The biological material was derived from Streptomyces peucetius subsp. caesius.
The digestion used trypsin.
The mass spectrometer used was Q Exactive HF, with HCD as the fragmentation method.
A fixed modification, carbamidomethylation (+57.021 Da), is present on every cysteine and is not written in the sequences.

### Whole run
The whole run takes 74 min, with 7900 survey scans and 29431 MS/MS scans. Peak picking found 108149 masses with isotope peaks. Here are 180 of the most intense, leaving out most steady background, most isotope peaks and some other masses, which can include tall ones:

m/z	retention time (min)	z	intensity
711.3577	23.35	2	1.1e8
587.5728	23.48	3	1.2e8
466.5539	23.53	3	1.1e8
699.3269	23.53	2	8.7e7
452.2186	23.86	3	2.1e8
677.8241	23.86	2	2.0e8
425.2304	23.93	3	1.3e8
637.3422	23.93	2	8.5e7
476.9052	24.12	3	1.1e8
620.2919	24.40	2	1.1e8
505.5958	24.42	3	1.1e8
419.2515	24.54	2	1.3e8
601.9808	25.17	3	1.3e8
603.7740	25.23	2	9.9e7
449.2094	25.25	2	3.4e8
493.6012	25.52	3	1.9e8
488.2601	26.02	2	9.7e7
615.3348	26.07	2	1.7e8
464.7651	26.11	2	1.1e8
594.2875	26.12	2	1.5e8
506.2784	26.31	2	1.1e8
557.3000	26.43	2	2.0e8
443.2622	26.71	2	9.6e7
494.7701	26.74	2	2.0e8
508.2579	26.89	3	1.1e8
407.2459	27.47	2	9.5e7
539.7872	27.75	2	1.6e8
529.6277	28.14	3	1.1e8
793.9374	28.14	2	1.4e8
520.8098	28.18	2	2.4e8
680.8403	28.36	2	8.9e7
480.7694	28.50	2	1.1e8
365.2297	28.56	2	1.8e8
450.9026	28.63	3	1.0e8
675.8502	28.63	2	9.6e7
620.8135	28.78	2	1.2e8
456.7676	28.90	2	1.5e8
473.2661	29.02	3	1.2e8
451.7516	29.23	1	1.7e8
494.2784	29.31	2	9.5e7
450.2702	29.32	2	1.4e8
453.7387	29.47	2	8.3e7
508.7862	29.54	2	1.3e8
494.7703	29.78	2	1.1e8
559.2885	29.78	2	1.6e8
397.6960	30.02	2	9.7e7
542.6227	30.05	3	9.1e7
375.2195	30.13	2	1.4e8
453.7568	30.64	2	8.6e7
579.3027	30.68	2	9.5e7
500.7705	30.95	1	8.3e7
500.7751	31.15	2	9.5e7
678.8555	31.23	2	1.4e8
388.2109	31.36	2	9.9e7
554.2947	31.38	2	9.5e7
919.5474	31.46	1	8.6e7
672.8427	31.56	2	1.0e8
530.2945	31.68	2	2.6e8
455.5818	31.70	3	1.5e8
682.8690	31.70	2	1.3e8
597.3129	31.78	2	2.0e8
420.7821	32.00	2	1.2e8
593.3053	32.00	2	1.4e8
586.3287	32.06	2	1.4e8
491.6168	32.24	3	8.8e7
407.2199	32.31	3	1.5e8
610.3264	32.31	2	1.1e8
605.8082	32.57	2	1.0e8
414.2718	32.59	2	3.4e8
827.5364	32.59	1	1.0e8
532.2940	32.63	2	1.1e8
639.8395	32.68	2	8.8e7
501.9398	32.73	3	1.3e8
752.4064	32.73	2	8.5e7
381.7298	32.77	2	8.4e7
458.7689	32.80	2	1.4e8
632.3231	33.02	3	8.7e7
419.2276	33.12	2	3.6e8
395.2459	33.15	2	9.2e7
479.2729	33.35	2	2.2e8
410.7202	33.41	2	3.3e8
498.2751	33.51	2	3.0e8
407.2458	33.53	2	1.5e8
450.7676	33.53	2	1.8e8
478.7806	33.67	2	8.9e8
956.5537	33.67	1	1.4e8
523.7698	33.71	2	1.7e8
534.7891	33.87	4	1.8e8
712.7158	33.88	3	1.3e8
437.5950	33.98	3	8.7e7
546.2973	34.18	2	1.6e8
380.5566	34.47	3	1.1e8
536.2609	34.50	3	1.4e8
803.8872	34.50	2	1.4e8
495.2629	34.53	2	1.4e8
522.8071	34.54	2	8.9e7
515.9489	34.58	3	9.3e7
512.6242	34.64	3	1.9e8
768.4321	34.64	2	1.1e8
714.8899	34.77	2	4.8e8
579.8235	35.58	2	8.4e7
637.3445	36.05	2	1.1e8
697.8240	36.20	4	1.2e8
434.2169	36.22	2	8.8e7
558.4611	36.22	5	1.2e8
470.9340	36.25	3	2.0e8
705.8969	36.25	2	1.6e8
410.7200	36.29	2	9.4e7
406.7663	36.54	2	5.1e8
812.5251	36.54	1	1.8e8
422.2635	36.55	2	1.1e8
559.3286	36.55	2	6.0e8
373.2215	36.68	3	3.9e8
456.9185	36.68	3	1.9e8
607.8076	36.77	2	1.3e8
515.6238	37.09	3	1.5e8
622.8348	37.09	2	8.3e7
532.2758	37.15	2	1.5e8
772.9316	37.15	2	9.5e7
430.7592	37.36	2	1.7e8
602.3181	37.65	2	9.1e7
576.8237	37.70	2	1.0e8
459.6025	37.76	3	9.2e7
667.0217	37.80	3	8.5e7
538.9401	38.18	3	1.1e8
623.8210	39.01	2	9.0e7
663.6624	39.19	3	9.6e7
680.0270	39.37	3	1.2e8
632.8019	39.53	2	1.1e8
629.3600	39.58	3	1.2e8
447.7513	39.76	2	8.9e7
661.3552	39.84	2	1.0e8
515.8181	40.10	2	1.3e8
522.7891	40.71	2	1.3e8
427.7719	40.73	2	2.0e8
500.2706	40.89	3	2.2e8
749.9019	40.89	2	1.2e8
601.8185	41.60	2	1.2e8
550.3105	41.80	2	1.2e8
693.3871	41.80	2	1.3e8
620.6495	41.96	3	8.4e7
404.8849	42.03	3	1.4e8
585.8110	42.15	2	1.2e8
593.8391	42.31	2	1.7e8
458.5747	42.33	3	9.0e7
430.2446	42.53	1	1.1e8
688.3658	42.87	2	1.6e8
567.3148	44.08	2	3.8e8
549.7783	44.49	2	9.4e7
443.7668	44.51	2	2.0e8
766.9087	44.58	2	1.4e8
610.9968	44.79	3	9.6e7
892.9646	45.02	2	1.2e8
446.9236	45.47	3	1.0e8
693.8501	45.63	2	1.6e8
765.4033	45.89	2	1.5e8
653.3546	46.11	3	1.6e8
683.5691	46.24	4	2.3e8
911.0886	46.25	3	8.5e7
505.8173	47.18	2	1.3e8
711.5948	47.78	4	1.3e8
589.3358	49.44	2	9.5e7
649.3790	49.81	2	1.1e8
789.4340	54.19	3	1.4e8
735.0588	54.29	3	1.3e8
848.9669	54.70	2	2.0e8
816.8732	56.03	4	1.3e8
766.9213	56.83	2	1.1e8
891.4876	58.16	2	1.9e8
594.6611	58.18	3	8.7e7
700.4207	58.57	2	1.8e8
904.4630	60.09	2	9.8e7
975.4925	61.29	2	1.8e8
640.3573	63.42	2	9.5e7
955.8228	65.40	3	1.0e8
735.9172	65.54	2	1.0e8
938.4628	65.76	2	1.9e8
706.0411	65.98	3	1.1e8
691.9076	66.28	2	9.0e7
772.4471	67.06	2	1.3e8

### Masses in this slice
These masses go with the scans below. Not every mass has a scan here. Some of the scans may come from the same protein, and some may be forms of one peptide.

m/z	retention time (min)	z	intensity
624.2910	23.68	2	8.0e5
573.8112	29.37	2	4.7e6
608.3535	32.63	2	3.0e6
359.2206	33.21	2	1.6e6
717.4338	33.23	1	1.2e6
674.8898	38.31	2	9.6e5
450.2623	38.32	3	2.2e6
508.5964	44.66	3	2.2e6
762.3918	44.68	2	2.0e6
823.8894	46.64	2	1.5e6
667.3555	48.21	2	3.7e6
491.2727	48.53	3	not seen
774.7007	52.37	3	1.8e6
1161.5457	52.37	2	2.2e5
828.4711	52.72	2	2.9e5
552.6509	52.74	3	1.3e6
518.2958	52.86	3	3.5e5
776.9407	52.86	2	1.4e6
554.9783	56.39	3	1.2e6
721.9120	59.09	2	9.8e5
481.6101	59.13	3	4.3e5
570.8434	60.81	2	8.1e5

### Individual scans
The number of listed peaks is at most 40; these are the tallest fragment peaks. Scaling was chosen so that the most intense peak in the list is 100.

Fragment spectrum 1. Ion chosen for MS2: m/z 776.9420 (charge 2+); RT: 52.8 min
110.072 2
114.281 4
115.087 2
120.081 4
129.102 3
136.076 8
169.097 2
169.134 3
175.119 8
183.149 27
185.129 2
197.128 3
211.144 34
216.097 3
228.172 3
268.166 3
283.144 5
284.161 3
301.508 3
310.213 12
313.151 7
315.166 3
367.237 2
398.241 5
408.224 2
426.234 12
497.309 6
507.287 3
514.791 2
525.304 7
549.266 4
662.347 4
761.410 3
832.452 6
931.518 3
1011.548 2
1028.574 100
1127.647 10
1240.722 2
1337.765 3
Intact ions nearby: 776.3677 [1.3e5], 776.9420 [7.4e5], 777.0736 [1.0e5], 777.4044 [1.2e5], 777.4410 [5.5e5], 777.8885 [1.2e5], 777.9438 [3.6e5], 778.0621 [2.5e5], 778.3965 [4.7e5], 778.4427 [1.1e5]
Candidates:
#1 SGAPIVPVAVLGSTER, probability 0.99
Fragment annotation:
110.072 2 n/a
114.281 4 n/a
115.087 2 n/a
120.081 4 n/a
129.102 3 n/a
136.076 8 n/a
169.097 2 AP internal
169.134 3 VP-CO internal
175.119 8 y1
183.149 27 PI-CO internal
185.129 2 n/a
197.128 3 VP internal
211.144 34 PI internal
216.097 3 b3
228.172 3 n/a
268.166 3 PVA internal
283.144 5 n/a
284.161 3 n/a
301.508 3 n/a
310.213 12 PIV internal
313.151 7 b4
315.166 3 n/a
367.237 2 VPVA internal
398.241 5 a5
408.224 2 b5-H2O
426.234 12 b5
497.309 6 a6
507.287 3 b6-H2O
514.791 2 y10²⁺
525.304 7 b6
549.266 4 y5
662.347 4 y6
761.410 3 y7
832.452 6 y8
931.518 3 y9
1011.548 2 y10-NH3
1028.574 100 y10
1127.647 10 y11
1240.722 2 y12
1337.765 3 y13

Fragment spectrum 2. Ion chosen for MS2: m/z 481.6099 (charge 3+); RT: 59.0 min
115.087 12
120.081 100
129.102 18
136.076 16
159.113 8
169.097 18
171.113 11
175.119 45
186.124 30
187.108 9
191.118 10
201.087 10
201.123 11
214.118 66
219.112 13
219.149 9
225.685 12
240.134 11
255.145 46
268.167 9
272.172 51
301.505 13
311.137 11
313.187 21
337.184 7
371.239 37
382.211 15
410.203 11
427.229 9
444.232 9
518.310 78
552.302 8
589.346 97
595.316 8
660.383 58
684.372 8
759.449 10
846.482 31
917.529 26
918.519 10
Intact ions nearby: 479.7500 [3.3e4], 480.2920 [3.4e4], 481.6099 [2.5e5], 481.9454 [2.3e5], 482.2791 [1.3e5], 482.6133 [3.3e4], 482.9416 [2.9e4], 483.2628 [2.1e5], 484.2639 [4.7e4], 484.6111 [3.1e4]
Candidates:
#1 GGVVNVASVAAFVPR, probability 0.99
Fragment annotation:
115.087 12 n/a
120.081 100 imm(F)
129.102 18 n/a
136.076 16 n/a
159.113 8 SV-CO internal
169.097 18 SV-H2O internal
171.113 11 VA internal
175.119 45 y1
186.124 30 y3²⁺
187.108 9 SV internal
191.118 10 AF-CO internal
201.087 10 n/a
201.123 11 n/a
214.118 66 b3
219.112 13 AF internal
219.149 9 n/a
225.685 12 n/a
240.134 11 n/a
255.145 46 y2-NH3
268.167 9 n/a
272.172 51 y2
301.505 13 n/a
311.137 11 n/a
313.187 21 b4
337.184 7 n/a
371.239 37 y3
382.211 15 n/a
410.203 11 b5-NH3
427.229 9 b5
444.232 9 n/a
518.310 78 y4
552.302 8 n/a
589.346 97 y5
595.316 8 n/a
660.383 58 y6
684.372 8 b8
759.449 10 y7
846.482 31 y8
917.529 26 y9
918.519 10 n/a

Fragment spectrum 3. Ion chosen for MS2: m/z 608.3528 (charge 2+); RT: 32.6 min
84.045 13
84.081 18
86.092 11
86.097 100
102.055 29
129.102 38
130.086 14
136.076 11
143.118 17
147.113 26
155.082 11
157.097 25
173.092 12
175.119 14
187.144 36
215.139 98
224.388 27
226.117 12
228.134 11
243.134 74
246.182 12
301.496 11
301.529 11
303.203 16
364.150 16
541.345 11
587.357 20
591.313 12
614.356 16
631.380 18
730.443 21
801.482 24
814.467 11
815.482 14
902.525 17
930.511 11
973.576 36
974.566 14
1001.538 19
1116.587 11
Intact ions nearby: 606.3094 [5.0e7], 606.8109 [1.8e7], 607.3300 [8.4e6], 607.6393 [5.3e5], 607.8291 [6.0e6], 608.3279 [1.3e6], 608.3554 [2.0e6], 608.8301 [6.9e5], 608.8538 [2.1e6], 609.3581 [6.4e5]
Candidates:
#1 LEATAVQTVGVK, probability 0.99
Fragment annotation:
84.045 13 imm(E-H2O)
84.081 18 imm(K-NH3)
86.092 11 n/a
86.097 100 imm(L/I)
102.055 29 imm(E)
129.102 38 y1-H2O
130.086 14 y1-NH3
136.076 11 n/a
143.118 17 n/a
147.113 26 y1
155.082 11 AT-H2O internal
157.097 25 VG internal
173.092 12 AT internal
175.119 14 n/a
187.144 36 n/a
215.139 98 a2
224.388 27 n/a
226.117 12 n/a
228.134 11 VQ internal
243.134 74 b2
246.182 12 y2
301.496 11 n/a
301.529 11 n/a
303.203 16 y3
364.150 16 n/a
541.345 11 n/a
587.357 20 n/a
591.313 12 n/a
614.356 16 y6-NH3
631.380 18 y6
730.443 21 y7
801.482 24 y8
814.467 11 n/a
815.482 14 n/a
902.525 17 y9
930.511 11 n/a
973.576 36 y10
974.566 14 n/a
1001.538 19 n/a
1116.587 11 n/a

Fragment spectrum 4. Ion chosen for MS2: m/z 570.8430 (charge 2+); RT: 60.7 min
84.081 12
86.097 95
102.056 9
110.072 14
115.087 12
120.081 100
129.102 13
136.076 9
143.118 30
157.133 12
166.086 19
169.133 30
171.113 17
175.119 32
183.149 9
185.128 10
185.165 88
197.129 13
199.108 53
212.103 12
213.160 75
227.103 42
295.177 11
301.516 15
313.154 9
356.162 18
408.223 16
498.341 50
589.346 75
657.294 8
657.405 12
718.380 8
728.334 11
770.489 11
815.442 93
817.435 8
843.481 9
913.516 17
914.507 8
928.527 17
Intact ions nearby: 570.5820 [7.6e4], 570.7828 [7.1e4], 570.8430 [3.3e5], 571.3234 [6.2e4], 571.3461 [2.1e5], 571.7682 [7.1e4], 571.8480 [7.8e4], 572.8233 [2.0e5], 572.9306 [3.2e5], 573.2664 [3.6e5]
Candidates:
#1 LVLPEPFGLR, probability 0.99
Fragment annotation:
84.081 12 n/a
86.097 95 imm(L/I)
102.056 9 imm(E)
110.072 14 n/a
115.087 12 n/a
120.081 100 imm(F)
129.102 13 n/a
136.076 9 n/a
143.118 30 GL-CO internal
157.133 12 n/a
166.086 19 n/a
169.133 30 n/a
171.113 17 GL internal
175.119 32 y1
183.149 9 n/a
185.128 10 n/a
185.165 88 a2
197.129 13 n/a
199.108 53 PE-CO internal
212.103 12 n/a
213.160 75 b2
227.103 42 PE internal
295.177 11 y5²⁺
301.516 15 n/a
313.154 9 n/a
356.162 18 n/a
408.223 16 y7²⁺
498.341 50 n/a
589.346 75 y5
657.294 8 n/a
657.405 12 n/a
718.380 8 n/a
728.334 11 n/a
770.489 11 n/a
815.442 93 y7
817.435 8 n/a
843.481 9 n/a
913.516 17 n/a
914.507 8 n/a
928.527 17 y8

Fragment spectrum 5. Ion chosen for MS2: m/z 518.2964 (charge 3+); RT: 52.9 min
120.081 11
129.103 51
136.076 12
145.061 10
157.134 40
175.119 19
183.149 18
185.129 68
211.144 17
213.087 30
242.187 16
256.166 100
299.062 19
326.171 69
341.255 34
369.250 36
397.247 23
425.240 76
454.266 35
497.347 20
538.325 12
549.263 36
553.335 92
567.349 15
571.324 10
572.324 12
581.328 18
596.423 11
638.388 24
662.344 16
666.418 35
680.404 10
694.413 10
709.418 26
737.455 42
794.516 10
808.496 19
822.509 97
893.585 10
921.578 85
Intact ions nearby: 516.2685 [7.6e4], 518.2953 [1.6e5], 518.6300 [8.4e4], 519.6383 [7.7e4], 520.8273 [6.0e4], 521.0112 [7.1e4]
Same neutral mass as scan 1, at another charge and at about the same time. The peaks in common include scan 1's y1, y5 and y6.
Candidates:
#1 SGAPIVPVAVLGSTER, probability 0.90
Fragment annotation:
120.081 11 n/a
129.103 51 n/a
136.076 12 n/a
145.061 10 b2
157.134 40 n/a
175.119 19 y1
183.149 18 n/a
185.129 68 n/a
211.144 17 n/a
213.087 30 n/a
242.187 16 n/a
256.166 100 n/a
299.062 19 n/a
326.171 69 n/a
341.255 34 n/a
369.250 36 n/a
397.247 23 n/a
425.240 76 n/a
454.266 35 n/a
497.347 20 n/a
538.325 12 n/a
549.263 36 y5
553.335 92 n/a
567.349 15 n/a
571.324 10 n/a
572.324 12 n/a
581.328 18 n/a
596.423 11 n/a
638.388 24 n/a
662.344 16 y6
666.418 35 n/a
680.404 10 n/a
694.413 10 n/a
709.418 26 n/a
737.455 42 n/a
794.516 10 n/a
808.496 19 n/a
822.509 97 n/a
893.585 10 n/a
921.578 85 n/a

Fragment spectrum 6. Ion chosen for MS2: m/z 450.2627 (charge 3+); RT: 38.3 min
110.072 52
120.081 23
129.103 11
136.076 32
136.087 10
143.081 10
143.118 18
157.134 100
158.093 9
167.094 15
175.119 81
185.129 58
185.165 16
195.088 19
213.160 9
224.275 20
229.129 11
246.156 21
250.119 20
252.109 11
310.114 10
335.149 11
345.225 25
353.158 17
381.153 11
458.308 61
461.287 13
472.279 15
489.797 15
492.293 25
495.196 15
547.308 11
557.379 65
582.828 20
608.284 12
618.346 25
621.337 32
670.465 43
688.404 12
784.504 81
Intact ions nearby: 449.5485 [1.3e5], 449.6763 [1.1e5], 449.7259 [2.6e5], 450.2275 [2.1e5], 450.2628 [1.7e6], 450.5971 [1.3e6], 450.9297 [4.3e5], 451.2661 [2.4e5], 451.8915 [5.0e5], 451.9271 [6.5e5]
Candidates:
#1 LAADGHNLVLVAR, probability 0.99
Fragment annotation:
110.072 52 imm(H)
120.081 23 n/a
129.103 11 n/a
136.076 32 n/a
136.087 10 n/a
143.081 10 AA internal
143.118 18 n/a
157.134 100 a2
158.093 9 y1-NH3
167.094 15 GH-CO internal
175.119 81 y1
185.129 58 b2
185.165 16 LV-CO internal
195.088 19 GH internal
213.160 9 LV internal
224.275 20 n/a
229.129 11 y2-NH3
246.156 21 y2
250.119 20 n/a
252.109 11 HN internal
310.114 10 DGH internal
335.149 11 n/a
345.225 25 y3
353.158 17 n/a
381.153 11 ADGH internal
458.308 61 y4
461.287 13 y8²⁺
472.279 15 n/a
489.797 15 y9²⁺
492.293 25 n/a
495.196 15 n/a
547.308 11 y10²⁺
557.379 65 y5
582.828 20 y11²⁺
608.284 12 n/a
618.346 25 y12²⁺
621.337 32 n/a
670.465 43 y6
688.404 12 n/a
784.504 81 y7

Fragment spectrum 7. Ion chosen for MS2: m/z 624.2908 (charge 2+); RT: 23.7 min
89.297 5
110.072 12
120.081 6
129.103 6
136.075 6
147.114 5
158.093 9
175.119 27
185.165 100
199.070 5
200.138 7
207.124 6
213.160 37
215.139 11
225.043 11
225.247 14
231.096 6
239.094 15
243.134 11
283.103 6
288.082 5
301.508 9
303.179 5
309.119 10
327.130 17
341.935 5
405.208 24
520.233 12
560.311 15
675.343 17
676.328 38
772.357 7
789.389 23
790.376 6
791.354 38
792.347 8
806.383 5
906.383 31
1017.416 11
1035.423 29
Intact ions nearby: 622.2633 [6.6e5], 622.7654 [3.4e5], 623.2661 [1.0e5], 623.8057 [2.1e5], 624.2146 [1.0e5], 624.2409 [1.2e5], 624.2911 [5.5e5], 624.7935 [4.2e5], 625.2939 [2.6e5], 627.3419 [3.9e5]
Candidates:
#1 VLEDN[Deamidated]GVDTER, probability 0.99
Fragment annotation:
89.297 5 n/a
110.072 12 n/a
120.081 6 n/a
129.103 6 n/a
136.075 6 n/a
147.114 5 n/a
158.093 9 y1-NH3
175.119 27 y1
185.165 100 a2
199.070 5 n/a
200.138 7 n/a
207.124 6 n/a
213.160 37 b2
215.139 11 LE-CO internal
225.043 11 n/a
225.247 14 n/a
231.096 6 TE internal
239.094 15 n/a
243.134 11 LE internal
283.103 6 n/a
288.082 5 DN[Deamidated]G internal
301.508 9 n/a
303.179 5 n/a
309.119 10 n/a
327.130 17 n/a
341.935 5 n/a
405.208 24 y3
520.233 12 y4
560.311 15 n/a
675.343 17 n/a
676.328 38 y6
772.357 7 n/a
789.389 23 n/a
790.376 6 n/a
791.354 38 y7
792.347 8 n/a
806.383 5 n/a
906.383 31 y8
1017.416 11 y9-H2O
1035.423 29 y9

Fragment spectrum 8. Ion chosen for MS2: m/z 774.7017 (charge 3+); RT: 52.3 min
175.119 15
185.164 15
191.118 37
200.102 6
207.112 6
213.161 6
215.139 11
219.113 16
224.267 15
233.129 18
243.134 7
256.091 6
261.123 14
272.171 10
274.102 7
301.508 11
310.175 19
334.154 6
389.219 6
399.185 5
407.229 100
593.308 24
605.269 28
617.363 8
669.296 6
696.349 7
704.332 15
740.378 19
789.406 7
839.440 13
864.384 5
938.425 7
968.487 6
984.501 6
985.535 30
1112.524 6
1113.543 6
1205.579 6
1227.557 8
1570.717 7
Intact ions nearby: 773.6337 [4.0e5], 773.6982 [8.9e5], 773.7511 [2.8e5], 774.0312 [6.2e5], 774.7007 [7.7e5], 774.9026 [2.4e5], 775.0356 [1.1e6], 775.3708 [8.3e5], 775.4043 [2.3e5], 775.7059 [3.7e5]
Candidates:
#1 FAQGPNHTLEDGSEVFWPYK, probability 0.98
Fragment annotation:
175.119 15 n/a
185.164 15 n/a
191.118 37 a2
200.102 6 AQ internal
207.112 6 n/a
213.161 6 n/a
215.139 11 TL internal
219.113 16 b2
224.267 15 n/a
233.129 18 PY-CO internal
243.134 7 LE internal
256.091 6 GSE-H2O internal
261.123 14 PY internal
272.171 10 n/a
274.102 7 GSE internal
301.508 11 n/a
310.175 19 y2
334.154 6 FW internal
389.219 6 y3-H2O
399.185 5 n/a
407.229 100 y3
593.308 24 y4
605.269 28 n/a
617.363 8 n/a
669.296 6 b13-NH3²⁺
696.349 7 n/a
704.332 15 n/a
740.378 19 y5
789.406 7 n/a
839.440 13 y6
864.384 5 n/a
938.425 7 n/a
968.487 6 y7
984.501 6 n/a
985.535 30 n/a
1112.524 6 y9
1113.543 6 n/a
1205.579 6 n/a
1227.557 8 y10
1570.717 7 y13

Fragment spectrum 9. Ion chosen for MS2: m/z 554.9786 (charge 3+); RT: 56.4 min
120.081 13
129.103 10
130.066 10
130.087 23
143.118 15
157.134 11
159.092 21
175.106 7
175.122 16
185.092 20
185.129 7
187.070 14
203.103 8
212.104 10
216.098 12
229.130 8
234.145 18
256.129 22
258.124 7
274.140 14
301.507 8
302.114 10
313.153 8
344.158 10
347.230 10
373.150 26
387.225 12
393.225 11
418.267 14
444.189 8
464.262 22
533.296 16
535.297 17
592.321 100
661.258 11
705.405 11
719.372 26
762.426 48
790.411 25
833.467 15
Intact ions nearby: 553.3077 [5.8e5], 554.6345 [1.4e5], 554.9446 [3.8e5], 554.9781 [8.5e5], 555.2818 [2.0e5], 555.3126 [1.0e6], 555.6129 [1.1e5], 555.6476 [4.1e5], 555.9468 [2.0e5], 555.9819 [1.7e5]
Candidates:
#1 TTALITGATAGIGAAFAR, probability 0.99
Fragment annotation:
120.081 13 imm(F)
129.103 10 n/a
130.066 10 n/a
130.087 23 n/a
143.118 15 n/a
157.134 11 AL-CO internal
159.092 21 n/a
175.106 7 a2
175.122 16 n/a
185.092 20 b2-H2O
185.129 7 AL internal
187.070 14 n/a
203.103 8 b2
212.104 10 n/a
216.098 12 n/a
229.130 8 y2-NH3
234.145 18 n/a
256.129 22 b3-H2O
258.124 7 n/a
274.140 14 b3
301.507 8 n/a
302.114 10 n/a
313.153 8 n/a
344.158 10 n/a
347.230 10 n/a
373.150 26 n/a
387.225 12 b4
393.225 11 y3
418.267 14 n/a
444.189 8 n/a
464.262 22 y4
533.296 16 n/a
535.297 17 y5
592.321 100 y6
661.258 11 n/a
705.405 11 y7
719.372 26 n/a
762.426 48 y8
790.411 25 n/a
833.467 15 y9

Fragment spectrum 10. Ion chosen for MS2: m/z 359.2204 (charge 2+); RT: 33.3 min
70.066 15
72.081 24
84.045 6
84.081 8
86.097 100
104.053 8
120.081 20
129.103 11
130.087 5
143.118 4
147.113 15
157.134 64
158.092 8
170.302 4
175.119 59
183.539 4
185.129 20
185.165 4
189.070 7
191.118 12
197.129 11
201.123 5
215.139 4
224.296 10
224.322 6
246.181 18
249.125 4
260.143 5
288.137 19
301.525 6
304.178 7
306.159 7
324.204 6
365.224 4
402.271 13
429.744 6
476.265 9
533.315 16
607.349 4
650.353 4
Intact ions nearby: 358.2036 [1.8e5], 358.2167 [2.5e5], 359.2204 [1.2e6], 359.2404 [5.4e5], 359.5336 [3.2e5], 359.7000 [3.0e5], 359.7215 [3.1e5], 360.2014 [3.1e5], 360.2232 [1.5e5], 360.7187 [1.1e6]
Candidates:
#1 ALMGVVK, probability 0.95
Fragment annotation:
70.066 15 n/a
72.081 24 imm(V)
84.045 6 n/a
84.081 8 imm(K-NH3)
86.097 100 imm(L/I)
104.053 8 imm(M)
120.081 20 n/a
129.103 11 y1-H2O
130.087 5 y1-NH3
143.118 4 n/a
147.113 15 y1
157.134 64 a2
158.092 8 n/a
170.302 4 n/a
175.119 59 n/a
183.539 4 n/a
185.129 20 b2
185.165 4 n/a
189.070 7 MG internal
191.118 12 n/a
197.129 11 n/a
201.123 5 n/a
215.139 4 n/a
224.296 10 n/a
224.322 6 n/a
246.181 18 y2
249.125 4 n/a
260.143 5 n/a
288.137 19 MGV internal
301.525 6 n/a
304.178 7 n/a
306.159 7 n/a
324.204 6 n/a
365.224 4 n/a
402.271 13 y4
429.744 6 n/a
476.265 9 n/a
533.315 16 y5
607.349 4 n/a
650.353 4 n/a

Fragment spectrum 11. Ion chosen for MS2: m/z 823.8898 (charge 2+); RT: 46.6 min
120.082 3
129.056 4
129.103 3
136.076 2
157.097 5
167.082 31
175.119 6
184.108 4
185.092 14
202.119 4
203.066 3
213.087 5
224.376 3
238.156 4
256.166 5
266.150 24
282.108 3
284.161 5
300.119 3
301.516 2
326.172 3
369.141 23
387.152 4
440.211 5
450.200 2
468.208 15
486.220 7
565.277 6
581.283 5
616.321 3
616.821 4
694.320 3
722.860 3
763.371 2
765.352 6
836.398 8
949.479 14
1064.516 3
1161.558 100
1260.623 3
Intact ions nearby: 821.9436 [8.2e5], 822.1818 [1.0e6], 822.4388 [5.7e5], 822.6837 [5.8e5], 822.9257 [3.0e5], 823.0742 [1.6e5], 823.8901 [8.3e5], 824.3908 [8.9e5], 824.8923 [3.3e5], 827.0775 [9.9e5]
Candidates:
#1 SDPSVPDLAAEMGTTR, probability 0.99
Fragment annotation:
120.082 3 n/a
129.056 4 n/a
129.103 3 n/a
136.076 2 n/a
157.097 5 PS-CO internal
167.082 31 PS-H2O internal
175.119 6 y1
184.108 4 n/a
185.092 14 PS internal
202.119 4 n/a
203.066 3 b2
213.087 5 DP internal
224.376 3 n/a
238.156 4 n/a
256.166 5 LAA internal
266.150 24 PSV-H2O internal
282.108 3 b3-H2O
284.161 5 PSV internal
300.119 3 b3
301.516 2 n/a
326.172 3 PDL internal
369.141 23 b4-H2O
387.152 4 b4
440.211 5 n/a
450.200 2 n/a
468.208 15 b5-H2O
486.220 7 b5
565.277 6 y5
581.283 5 y11²⁺
616.321 3 n/a
616.821 4 n/a
694.320 3 y6
722.860 3 y14²⁺
763.371 2 n/a
765.352 6 y7
836.398 8 y8
949.479 14 y9
1064.516 3 y10
1161.558 100 y11
1260.623 3 y12

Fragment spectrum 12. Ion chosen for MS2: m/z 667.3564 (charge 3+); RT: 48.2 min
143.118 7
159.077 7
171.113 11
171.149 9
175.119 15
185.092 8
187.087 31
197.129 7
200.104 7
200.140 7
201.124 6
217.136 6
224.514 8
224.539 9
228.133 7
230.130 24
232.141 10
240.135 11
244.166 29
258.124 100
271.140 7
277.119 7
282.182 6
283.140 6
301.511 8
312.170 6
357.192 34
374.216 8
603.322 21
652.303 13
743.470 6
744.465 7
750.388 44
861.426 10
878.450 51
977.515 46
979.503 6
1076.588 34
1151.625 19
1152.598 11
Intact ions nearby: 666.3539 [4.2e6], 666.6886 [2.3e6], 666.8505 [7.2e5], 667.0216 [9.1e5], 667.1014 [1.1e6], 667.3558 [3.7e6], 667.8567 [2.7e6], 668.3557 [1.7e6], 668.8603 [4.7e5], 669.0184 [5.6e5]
Candidates:
#1 GTYGASKAWVVQFTQGAAR at M+2, probability 0.90
Fragment annotation:
143.118 7 n/a
159.077 7 b2
171.113 11 n/a
171.149 9 n/a
175.119 15 y1
185.092 8 n/a
187.087 31 n/a
197.129 7 n/a
200.104 7 GAA internal
200.140 7 KA internal
201.124 6 n/a
217.136 6 n/a
224.514 8 n/a
224.539 9 n/a
228.133 7 VQ internal
230.130 24 AW-CO internal
232.141 10 n/a
240.135 11 n/a
244.166 29 n/a
258.124 100 AW internal
271.140 7 n/a
277.119 7 n/a
282.182 6 n/a
283.140 6 n/a
301.511 8 n/a
312.170 6 n/a
357.192 34 y4-NH3
374.216 8 y4
603.322 21 y6
652.303 13 n/a
743.470 6 n/a
744.465 7 n/a
750.388 44 y7
861.426 10 y8-NH3
878.450 51 y8
977.515 46 y9
979.503 6 n/a
1076.588 34 y10
1151.625 19 n/a
1152.598 11 n/a

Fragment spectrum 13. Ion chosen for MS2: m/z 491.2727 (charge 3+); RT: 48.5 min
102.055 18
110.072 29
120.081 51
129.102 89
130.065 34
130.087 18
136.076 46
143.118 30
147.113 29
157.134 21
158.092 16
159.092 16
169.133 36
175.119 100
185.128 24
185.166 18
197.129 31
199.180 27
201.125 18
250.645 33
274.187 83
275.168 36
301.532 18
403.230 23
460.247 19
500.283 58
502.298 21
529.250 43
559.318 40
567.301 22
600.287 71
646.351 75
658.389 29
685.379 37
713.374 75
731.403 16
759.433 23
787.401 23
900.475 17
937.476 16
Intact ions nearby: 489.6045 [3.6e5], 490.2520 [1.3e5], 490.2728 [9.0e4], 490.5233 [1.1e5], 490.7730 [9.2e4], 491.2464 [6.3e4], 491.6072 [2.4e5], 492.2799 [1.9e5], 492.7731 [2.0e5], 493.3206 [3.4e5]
Candidates:
#1 ARWDALLSGGGIGAK, probability 0.99
Fragment annotation:
102.055 18 n/a
110.072 29 n/a
120.081 51 n/a
129.102 89 y1-H2O
130.065 34 n/a
130.087 18 y1-NH3
136.076 46 n/a
143.118 30 n/a
147.113 29 y1
157.134 21 n/a
158.092 16 n/a
159.092 16 imm(W)
169.133 36 n/a
175.119 100 n/a
185.128 24 n/a
185.166 18 n/a
197.129 31 n/a
199.180 27 n/a
201.125 18 y2-NH3
250.645 33 n/a
274.187 83 n/a
275.168 36 y3
301.532 18 n/a
403.230 23 n/a
460.247 19 n/a
500.283 58 n/a
502.298 21 y6
529.250 43 b4
559.318 40 y7
567.301 22 n/a
600.287 71 b5
646.351 75 y8
658.389 29 n/a
685.379 37 a6
713.374 75 b6
731.403 16 n/a
759.433 23 y9
787.401 23 n/a
900.475 17 n/a
937.476 16 n/a

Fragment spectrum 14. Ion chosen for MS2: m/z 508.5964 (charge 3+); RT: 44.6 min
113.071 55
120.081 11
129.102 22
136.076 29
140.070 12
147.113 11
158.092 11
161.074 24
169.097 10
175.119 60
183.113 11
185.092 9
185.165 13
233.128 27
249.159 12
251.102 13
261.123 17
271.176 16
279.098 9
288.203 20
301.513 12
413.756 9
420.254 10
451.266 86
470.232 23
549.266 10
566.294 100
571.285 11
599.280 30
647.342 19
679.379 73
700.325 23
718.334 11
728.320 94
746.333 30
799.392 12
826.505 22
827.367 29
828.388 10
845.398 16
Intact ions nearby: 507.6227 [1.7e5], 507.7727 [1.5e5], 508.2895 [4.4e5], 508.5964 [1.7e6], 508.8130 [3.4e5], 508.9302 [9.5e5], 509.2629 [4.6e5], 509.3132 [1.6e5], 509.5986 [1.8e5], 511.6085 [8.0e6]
Candidates:
#1 ETTREEVLDYLR, probability 0.99
Fragment annotation:
113.071 55 n/a
120.081 11 n/a
129.102 22 n/a
136.076 29 imm(Y)
140.070 12 n/a
147.113 11 n/a
158.092 11 y1-NH3
161.074 24 n/a
169.097 10 n/a
175.119 60 y1
183.113 11 n/a
185.092 9 n/a
185.165 13 n/a
233.128 27 n/a
249.159 12 n/a
251.102 13 DY-CO internal
261.123 17 n/a
271.176 16 y2-NH3
279.098 9 DY internal
288.203 20 y2
301.513 12 n/a
413.756 9 n/a
420.254 10 n/a
451.266 86 y3
470.232 23 b4-H2O
549.266 10 y4-NH3
566.294 100 y4
571.285 11 n/a
599.280 30 b5-H2O
647.342 19 y10²⁺
679.379 73 y5
700.325 23 n/a
718.334 11 a6
728.320 94 b6-H2O
746.333 30 b6
799.392 12 n/a
826.505 22 n/a
827.367 29 n/a
828.388 10 n/a
845.398 16 b7

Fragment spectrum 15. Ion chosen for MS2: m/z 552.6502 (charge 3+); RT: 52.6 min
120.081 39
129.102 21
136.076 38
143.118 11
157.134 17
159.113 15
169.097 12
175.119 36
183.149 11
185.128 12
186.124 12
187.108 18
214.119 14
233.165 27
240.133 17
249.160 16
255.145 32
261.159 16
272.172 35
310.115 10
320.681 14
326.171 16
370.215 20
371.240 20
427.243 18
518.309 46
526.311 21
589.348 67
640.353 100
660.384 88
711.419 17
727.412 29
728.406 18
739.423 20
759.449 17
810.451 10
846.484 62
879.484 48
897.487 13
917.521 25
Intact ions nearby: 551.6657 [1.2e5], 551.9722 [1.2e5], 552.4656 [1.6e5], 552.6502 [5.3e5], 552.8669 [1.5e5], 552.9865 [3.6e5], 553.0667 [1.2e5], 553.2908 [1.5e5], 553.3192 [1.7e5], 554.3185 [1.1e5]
Compared with scan 2, the neutral mass is about 213.12 Da heavier. Recurring here: that scan's y3, y3²⁺, y4, y5, y6, y7, y8 and y9. Moved by the same mass: scan 2's b3 to 427.243 (b5 here), b4 to 526.311 (b6 here), b5 to 640.353 (b7 here), b8 to 897.487 (b10 here).
Candidates:
#1 GRGGVVNVASVAAFVPR, probability 0.99
Fragment annotation:
120.081 39 imm(F)
129.102 21 n/a
136.076 38 n/a
143.118 11 n/a
157.134 17 n/a
159.113 15 SV-CO internal
169.097 12 SV-H2O internal
175.119 36 y1
183.149 11 n/a
185.128 12 n/a
186.124 12 y3²⁺
187.108 18 SV internal
214.119 14 VN internal
233.165 27 n/a
240.133 17 n/a
249.160 16 n/a
255.145 32 y2-NH3
261.159 16 n/a
272.172 35 y2
310.115 10 n/a
320.681 14 b7²⁺
326.171 16 n/a
370.215 20 b8²⁺
371.240 20 y3
427.243 18 b5
518.309 46 y4
526.311 21 b6
589.348 67 y5
640.353 100 b7
660.384 88 y6
711.419 17 n/a
727.412 29 n/a
728.406 18 n/a
739.423 20 b8
759.449 17 y7
810.451 10 b9
846.484 62 y8
879.484 48 b10-H2O
897.487 13 b10
917.521 25 y9

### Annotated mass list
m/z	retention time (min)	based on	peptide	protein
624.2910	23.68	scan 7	VLEDN[Deamidated]GVDTER	Uncharacterized protein (A0ABY6I2R2)
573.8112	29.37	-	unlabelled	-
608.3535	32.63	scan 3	LEATAVQTVGVK	-
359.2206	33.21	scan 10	ALMGVVK	SDR family oxidoreductase (A0ABY6ICB5)
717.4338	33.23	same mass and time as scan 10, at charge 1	ALMGVVK	SDR family oxidoreductase (A0ABY6ICB5)
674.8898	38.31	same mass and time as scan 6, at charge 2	LAADGHNLVLVAR	SDR family oxidoreductase (A0ABY6ICB5)
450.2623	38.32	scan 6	LAADGHNLVLVAR	SDR family oxidoreductase (A0ABY6ICB5)
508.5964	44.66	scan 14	ETTREEVLDYLR	-
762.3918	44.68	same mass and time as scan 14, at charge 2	ETTREEVLDYLR	-
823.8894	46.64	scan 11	SDPSVPDLAAEMGTTR	-
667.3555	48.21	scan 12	GTYGASKAWVVQFTQGAAR at M+2	SDR family oxidoreductase (A0ABY6ICB5)
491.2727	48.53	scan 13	ARWDALLSGGGIGAK	Uncharacterized protein (A0ABY6I2R2)
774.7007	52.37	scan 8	FAQGPNHTLEDGSEVFWPYK	-
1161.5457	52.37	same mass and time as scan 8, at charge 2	FAQGPNHTLEDGSEVFWPYK	-
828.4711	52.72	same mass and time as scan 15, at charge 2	GRGGVVNVASVAAFVPR	SDR family oxidoreductase (A0ABY6ICB5)
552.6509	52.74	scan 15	GRGGVVNVASVAAFVPR	SDR family oxidoreductase (A0ABY6ICB5)
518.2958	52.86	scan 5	SGAPIVPVAVLGSTER	1-acyl-sn-glycerol-3-phosphate acyltransferase (A0ABY6IHE2)
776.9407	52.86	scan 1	SGAPIVPVAVLGSTER	1-acyl-sn-glycerol-3-phosphate acyltransferase (A0ABY6IHE2)
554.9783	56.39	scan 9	TTALITGATAGIGAAFAR	SDR family oxidoreductase (A0ABY6ICB5)
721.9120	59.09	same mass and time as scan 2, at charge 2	GGVVNVASVAAFVPR	SDR family oxidoreductase (A0ABY6ICB5)
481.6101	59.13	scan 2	GGVVNVASVAAFVPR	SDR family oxidoreductase (A0ABY6ICB5)
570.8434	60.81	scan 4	LVLPEPFGLR	Uncharacterized protein (A0ABY6I2R2)

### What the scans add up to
- Scans 2, 6, 9, 10, 12 and 15: 6 peptides of SDR family oxidoreductase (OGH68_21850, A0ABY6ICB5). These scans cover residues 2-19, 21-33, 129-164 and 230-236 of its 257 residues.
- Scans 4, 7 and 13: 3 peptides of Uncharacterized protein (OGH68_06290, A0ABY6I2R2). These scans cover residues 214-228, 476-485 and 520-530 of its 555 residues.